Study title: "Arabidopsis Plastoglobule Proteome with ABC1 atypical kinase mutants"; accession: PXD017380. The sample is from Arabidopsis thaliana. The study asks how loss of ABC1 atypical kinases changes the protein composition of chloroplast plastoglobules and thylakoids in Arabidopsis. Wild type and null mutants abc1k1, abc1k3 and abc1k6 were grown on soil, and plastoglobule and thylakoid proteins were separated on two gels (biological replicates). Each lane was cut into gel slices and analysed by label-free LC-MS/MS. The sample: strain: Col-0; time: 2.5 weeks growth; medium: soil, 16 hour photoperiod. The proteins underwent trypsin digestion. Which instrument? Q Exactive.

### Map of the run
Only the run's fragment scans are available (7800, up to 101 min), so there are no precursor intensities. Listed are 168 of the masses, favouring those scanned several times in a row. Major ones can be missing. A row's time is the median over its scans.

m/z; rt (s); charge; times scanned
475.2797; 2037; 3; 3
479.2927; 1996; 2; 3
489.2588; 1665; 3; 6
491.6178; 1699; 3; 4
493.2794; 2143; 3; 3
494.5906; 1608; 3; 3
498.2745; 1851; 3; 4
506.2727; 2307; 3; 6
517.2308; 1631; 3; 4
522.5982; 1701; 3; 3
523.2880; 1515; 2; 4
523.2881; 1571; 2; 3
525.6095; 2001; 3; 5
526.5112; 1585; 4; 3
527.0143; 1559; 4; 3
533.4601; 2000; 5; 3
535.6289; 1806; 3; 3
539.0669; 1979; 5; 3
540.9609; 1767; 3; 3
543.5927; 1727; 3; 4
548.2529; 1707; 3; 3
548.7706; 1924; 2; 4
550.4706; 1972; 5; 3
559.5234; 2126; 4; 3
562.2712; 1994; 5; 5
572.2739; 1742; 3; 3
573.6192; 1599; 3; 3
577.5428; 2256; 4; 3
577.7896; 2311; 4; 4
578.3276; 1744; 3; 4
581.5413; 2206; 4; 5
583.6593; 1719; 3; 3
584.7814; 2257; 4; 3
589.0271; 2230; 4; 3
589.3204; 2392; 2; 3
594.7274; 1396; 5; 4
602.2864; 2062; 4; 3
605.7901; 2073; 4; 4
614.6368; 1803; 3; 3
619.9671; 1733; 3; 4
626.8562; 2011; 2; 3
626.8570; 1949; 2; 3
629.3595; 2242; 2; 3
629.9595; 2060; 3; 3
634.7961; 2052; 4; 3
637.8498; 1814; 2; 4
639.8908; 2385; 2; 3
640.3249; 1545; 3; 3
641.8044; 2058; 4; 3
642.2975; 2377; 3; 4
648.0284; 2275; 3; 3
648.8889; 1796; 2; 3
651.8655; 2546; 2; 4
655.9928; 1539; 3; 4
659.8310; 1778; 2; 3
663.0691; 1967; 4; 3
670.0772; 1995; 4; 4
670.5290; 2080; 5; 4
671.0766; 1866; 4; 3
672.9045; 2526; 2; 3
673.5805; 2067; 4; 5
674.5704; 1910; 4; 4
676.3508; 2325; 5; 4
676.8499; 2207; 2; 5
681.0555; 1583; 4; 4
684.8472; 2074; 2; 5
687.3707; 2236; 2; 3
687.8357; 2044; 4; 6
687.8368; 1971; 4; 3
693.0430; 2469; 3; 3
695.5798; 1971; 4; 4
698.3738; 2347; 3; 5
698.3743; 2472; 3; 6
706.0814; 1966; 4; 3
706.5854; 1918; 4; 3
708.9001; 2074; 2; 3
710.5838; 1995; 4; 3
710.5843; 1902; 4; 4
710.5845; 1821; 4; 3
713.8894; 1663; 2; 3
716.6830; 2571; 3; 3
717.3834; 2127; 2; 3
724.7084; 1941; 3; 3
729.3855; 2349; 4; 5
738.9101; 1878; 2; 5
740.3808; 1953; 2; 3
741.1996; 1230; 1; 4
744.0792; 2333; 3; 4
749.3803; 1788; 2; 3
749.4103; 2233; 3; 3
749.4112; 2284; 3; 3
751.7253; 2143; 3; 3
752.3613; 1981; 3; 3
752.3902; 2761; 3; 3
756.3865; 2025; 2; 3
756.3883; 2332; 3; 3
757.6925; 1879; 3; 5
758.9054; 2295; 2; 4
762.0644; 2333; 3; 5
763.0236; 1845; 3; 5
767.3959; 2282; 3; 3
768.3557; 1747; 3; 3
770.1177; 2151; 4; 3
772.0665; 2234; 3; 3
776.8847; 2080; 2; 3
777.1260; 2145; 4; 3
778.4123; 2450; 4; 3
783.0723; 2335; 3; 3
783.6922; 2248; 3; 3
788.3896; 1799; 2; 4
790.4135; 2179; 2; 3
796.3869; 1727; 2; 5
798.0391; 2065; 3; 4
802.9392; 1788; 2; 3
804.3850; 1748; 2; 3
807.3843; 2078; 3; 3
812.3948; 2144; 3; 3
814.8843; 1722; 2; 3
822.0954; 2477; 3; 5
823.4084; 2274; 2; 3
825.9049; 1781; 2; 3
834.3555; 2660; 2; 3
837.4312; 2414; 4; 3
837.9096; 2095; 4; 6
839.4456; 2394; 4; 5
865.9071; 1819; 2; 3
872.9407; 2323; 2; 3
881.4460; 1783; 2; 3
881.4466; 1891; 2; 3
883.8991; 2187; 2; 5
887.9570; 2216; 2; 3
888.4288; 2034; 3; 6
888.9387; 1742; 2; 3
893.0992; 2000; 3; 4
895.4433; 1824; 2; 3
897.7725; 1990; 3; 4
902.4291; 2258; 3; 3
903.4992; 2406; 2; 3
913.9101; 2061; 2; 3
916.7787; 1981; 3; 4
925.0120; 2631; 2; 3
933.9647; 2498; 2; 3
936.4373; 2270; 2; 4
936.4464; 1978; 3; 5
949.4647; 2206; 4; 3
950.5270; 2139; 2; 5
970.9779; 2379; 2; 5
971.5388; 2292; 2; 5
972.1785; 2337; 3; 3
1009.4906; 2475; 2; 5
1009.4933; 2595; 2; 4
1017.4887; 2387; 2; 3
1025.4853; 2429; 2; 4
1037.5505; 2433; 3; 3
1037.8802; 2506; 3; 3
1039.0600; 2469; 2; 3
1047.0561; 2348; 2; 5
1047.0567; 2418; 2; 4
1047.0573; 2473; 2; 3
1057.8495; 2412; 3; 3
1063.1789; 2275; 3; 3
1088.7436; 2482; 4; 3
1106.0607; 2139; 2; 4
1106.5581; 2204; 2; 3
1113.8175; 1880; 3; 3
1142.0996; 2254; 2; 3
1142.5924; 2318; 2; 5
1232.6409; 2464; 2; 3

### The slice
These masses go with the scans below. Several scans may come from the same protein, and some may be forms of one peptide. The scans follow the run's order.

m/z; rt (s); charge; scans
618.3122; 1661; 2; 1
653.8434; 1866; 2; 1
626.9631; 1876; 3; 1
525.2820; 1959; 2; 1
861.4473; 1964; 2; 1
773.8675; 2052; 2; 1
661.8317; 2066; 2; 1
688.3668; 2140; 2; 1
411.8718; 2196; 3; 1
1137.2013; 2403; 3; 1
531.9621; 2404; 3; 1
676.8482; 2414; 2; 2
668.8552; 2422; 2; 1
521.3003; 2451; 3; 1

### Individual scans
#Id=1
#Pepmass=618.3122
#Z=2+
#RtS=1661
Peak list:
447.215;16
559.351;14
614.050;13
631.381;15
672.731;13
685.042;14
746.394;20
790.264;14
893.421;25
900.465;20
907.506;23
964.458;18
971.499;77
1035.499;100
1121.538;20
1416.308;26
Rank 1: TVAAM(+15.99)DM(+15.99)LVPR - probable, 90%
Protein: Asparagine--tRNA ligase, chloroplastic/mitochondrial (SYNO, O48593)
Ion assignments:
* 447.215 = y7^2
* 746.394 = y6
* 893.421 = y7
* 900.465 = y8-64
* 964.458 = b9
* 971.499 = y9-64
* 1035.499 = y9

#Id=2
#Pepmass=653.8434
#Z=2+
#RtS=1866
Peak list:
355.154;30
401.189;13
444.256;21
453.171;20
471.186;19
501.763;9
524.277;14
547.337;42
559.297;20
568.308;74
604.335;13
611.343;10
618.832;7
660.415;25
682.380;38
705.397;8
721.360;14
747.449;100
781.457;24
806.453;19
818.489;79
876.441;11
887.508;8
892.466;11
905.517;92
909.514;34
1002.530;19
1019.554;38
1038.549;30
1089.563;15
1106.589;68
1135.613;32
Rank 1: EASNSASLC(+71.04)ILK - likely, 70%
Protein: Protease Do-like 2, chloroplastic (DEGP2, O82261), if the peptide is right
Ion assignments:
* 444.256 = y8-18^2
* 471.186 = b5-18
* 501.763 = y9-17^2
* 547.337 = y4
* 660.415 = y5
* 747.449 = y6
* 818.489 = y7
* 887.508 = y8-18
* 905.517 = y8
* 1002.530 = y9-17
* 1019.554 = y9
* 1089.563 = y10-17
* 1106.589 = y10

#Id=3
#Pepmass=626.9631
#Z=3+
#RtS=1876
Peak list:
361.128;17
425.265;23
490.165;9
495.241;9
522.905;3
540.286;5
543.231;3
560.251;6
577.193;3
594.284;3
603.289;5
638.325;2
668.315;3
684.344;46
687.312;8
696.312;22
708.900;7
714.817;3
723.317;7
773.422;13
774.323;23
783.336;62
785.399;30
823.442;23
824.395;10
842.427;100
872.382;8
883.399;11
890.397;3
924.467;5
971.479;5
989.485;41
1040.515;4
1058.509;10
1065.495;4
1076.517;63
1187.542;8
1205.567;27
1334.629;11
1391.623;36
Rank 1: LSIC(+71.04)GEESFGTGSDHIR - probable, 90%
Protein: Phosphoglucomutase, chloroplastic (PGMP, Q9SCY0)
Ion assignments:
* 425.265 = y3
* 490.165 = int C(+71.04)GEE
* 495.241 = y9^2
* 540.286 = y4
* 594.284 = y11-18^2
* 603.289 = y11^2
* 684.344 = y6
* 687.312 = y13-18^2
* 696.312 = y13^2
* 774.323 = y14-18^2
* 783.336 = y14^2
* 785.399 = y7
* 824.395 = y8-18
* 842.427 = y8
* 872.382 = b8-18
* 883.399 = y16^2
* 890.397 = b8
* 971.479 = y9-18
* 989.485 = y9
* 1058.509 = y10-18
* 1076.517 = y10
* 1187.542 = y11-18
* 1205.567 = y11
* 1391.623 = y13

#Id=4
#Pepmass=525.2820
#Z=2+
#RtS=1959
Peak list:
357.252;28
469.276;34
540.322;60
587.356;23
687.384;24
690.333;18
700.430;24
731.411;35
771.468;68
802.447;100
Rank 1: DYAIETPLK - probable, 85%
Protein: Alpha-amylase 3, chloroplastic (AMY3, Q94A41)
Ion assignments:
* 357.252 = y3
* 700.430 = y6
* 771.468 = y7

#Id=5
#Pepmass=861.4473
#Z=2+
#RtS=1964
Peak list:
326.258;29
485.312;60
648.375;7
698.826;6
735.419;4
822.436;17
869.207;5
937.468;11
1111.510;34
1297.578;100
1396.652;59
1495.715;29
Rank 1: IIVVGEC(+71.04)DSSYPIQK - probable, 90%
Protein: Asparagine--tRNA ligase, chloroplastic/mitochondrial (SYNO, O48593)
Ion assignments:
* 485.312 = y4
* 648.375 = y5
* 698.826 = y12^2
* 822.436 = y7
* 937.468 = y8
* 1111.510 = y9
* 1297.578 = y11
* 1396.652 = y12
* 1495.715 = y13

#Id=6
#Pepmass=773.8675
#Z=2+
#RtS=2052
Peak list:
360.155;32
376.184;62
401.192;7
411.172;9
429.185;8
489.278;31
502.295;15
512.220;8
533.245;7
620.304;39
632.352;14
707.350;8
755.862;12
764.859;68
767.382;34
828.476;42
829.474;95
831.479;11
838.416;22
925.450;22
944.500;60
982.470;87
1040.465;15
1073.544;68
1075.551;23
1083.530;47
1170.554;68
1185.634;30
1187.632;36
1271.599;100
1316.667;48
Rank 1: QFTSTGSAFMIGDGK - confident, 99%
Protein: Protease Do-like 2, chloroplastic (DEGP2, O82261)
Ion assignments:
* 360.155 = b3-17
* 376.184 = y4
* 620.304 = y6
* 764.859 = parent-18^2
* 767.382 = y7
* 838.416 = y8
* 925.450 = y9
* 982.470 = y10
* 1040.465 = b10-18
* 1170.554 = y12
* 1271.599 = y13

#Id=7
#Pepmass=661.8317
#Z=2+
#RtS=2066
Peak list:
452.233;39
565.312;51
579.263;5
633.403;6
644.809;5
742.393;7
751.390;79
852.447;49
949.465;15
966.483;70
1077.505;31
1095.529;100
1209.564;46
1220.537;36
Rank 1: LNENTWLNYR - confident, 99%
Protein: Alpha-amylase 3, chloroplastic (AMY3, Q94A41)
Ion assignments:
* 452.233 = y3
* 565.312 = y4
* 751.390 = y5
* 852.447 = y6
* 949.465 = y7-17
* 966.483 = y7
* 1077.505 = y8-18
* 1095.529 = y8
* 1209.564 = y9

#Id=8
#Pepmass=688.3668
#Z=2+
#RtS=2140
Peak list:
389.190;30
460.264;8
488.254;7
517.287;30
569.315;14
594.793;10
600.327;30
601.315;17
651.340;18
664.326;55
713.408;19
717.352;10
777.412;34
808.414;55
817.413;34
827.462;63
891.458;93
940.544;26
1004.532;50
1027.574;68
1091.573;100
Rank 1: VGQSLNIM(+15.99)GWVR - confident, 99%
Protein: Asparagine--tRNA ligase, chloroplastic/mitochondrial (SYNO, O48593)
Ion assignments:
* 460.264 = y3
* 488.254 = int LNIM(+15.99)
* 517.287 = y4
* 600.327 = y5-64
* 601.315 = y10-18^2
* 664.326 = y5
* 713.408 = y6-64
* 777.412 = y6
* 891.458 = y7
* 940.544 = y8-64
* 1004.532 = y8
* 1027.574 = y9-64
* 1091.573 = y9

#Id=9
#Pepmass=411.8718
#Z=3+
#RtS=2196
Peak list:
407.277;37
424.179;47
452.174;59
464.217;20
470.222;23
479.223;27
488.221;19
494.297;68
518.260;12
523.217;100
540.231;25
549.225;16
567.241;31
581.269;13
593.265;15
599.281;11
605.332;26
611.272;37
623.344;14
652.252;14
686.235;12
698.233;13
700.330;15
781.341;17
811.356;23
Rank 1: no reliable match

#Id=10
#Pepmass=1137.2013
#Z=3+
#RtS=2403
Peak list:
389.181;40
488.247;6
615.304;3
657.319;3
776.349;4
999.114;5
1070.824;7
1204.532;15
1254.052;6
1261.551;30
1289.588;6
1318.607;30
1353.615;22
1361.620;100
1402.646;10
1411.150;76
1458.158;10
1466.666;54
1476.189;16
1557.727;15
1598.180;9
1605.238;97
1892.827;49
Rank 1: unknown

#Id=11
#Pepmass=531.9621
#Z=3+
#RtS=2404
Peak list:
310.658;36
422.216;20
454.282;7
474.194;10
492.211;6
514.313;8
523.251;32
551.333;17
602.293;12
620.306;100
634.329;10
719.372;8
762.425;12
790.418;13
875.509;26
Rank 1: LKLPFFEVPTGW(+31.99)K - possible, 40%
Protein: Phosphoglucomutase, chloroplastic (PGMP, Q9SCY0), if the peptide is right
Ion assignments:
* 310.658 = y5^2
* 523.251 = y4
* 602.293 = y5-18
* 620.306 = y5
* 719.372 = y6
* 875.509 = b7

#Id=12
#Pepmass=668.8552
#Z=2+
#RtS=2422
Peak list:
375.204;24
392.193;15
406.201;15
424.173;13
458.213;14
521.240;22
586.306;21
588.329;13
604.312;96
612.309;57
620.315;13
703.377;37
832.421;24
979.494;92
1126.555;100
Rank 1: LPFFEVPTGW(+15.99)K - possible, 60%; LPFFEVP(+15.99)TGWK - unlikely, 10%
Protein: Phosphoglucomutase, chloroplastic (PGMP, Q9SCY0), if the peptide is right
Ion assignments under the best match:
* 521.240 = int PFFE
* 586.306 = y5-18
* 604.312 = y5
* 612.309 = y10^2
* 703.377 = y6
* 832.421 = y7
* 979.494 = y8
* 1126.555 = y9

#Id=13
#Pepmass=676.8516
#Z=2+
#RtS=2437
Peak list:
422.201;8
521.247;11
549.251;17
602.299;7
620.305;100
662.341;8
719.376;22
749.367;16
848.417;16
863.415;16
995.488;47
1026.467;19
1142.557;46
Rank 1: LPFFEVPTGW(+31.99)K - probable, 85%
Protein: Phosphoglucomutase, chloroplastic (PGMP, Q9SCY0)
Ion assignments:
* 422.201 = y3
* 602.299 = y5-18
* 620.305 = y5
* 719.376 = y6
* 848.417 = y7
* 995.488 = y8
* 1142.557 = y9

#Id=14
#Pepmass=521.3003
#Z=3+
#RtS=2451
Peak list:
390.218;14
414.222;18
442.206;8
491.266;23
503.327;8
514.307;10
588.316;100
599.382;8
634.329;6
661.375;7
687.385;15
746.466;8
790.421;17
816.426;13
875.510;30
Rank 1: LKLPFFEVPTGWK - confident, 99%
Protein: Phosphoglucomutase, chloroplastic (PGMP, Q9SCY0)
Ion assignments:
* 390.218 = y3
* 491.266 = y4
* 588.316 = y5
* 599.382 = b5
* 687.385 = y6
* 746.466 = b6
* 816.426 = y7
* 875.510 = b7

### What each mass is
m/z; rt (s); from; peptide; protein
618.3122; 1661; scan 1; TVAAM(+15.99)DM(+15.99)LVPR; SYNO
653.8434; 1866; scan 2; EASNSASLC(+71.04)ILK (uncertain); DEGP2, if the peptide is right
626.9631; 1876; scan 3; LSIC(+71.04)GEESFGTGSDHIR; PGMP
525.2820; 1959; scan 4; DYAIETPLK; AMY3
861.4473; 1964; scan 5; IIVVGEC(+71.04)DSSYPIQK; SYNO
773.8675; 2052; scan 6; QFTSTGSAFMIGDGK; DEGP2
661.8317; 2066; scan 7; LNENTWLNYR; AMY3
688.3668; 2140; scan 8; VGQSLNIM(+15.99)GWVR; SYNO
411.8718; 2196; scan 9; unknown; -
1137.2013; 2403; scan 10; unknown; -
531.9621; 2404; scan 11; LKLPFFEVPTGW(+31.99)K (only a guess); PGMP, if the peptide is right
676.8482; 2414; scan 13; LPFFEVPTGW(+31.99)K; PGMP
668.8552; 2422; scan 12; LPFFEVPTGW(+15.99)K (uncertain); PGMP, if the peptide is right
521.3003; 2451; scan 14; LKLPFFEVPTGWK; PGMP

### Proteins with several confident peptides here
- Scans 1, 5 and 8: 3 peptides of Asparagine--tRNA ligase, chloroplastic/mitochondrial (SYNO, O48593). These scans cover residues 108-119, 189-203 and 477-487 of its 567 residues.
- Scans 3, 13 and 14: 3 peptides of Phosphoglucomutase, chloroplastic (PGMP, Q9SCY0). These scans cover residues 405-417 and 428-444 of its 623 residues. Scans 11 and 12 may belong here too.
- Scans 4 and 7: 2 peptides of Alpha-amylase 3, chloroplastic (AMY3, Q94A41). These scans cover residues 157-165 and 368-377 of its 887 residues.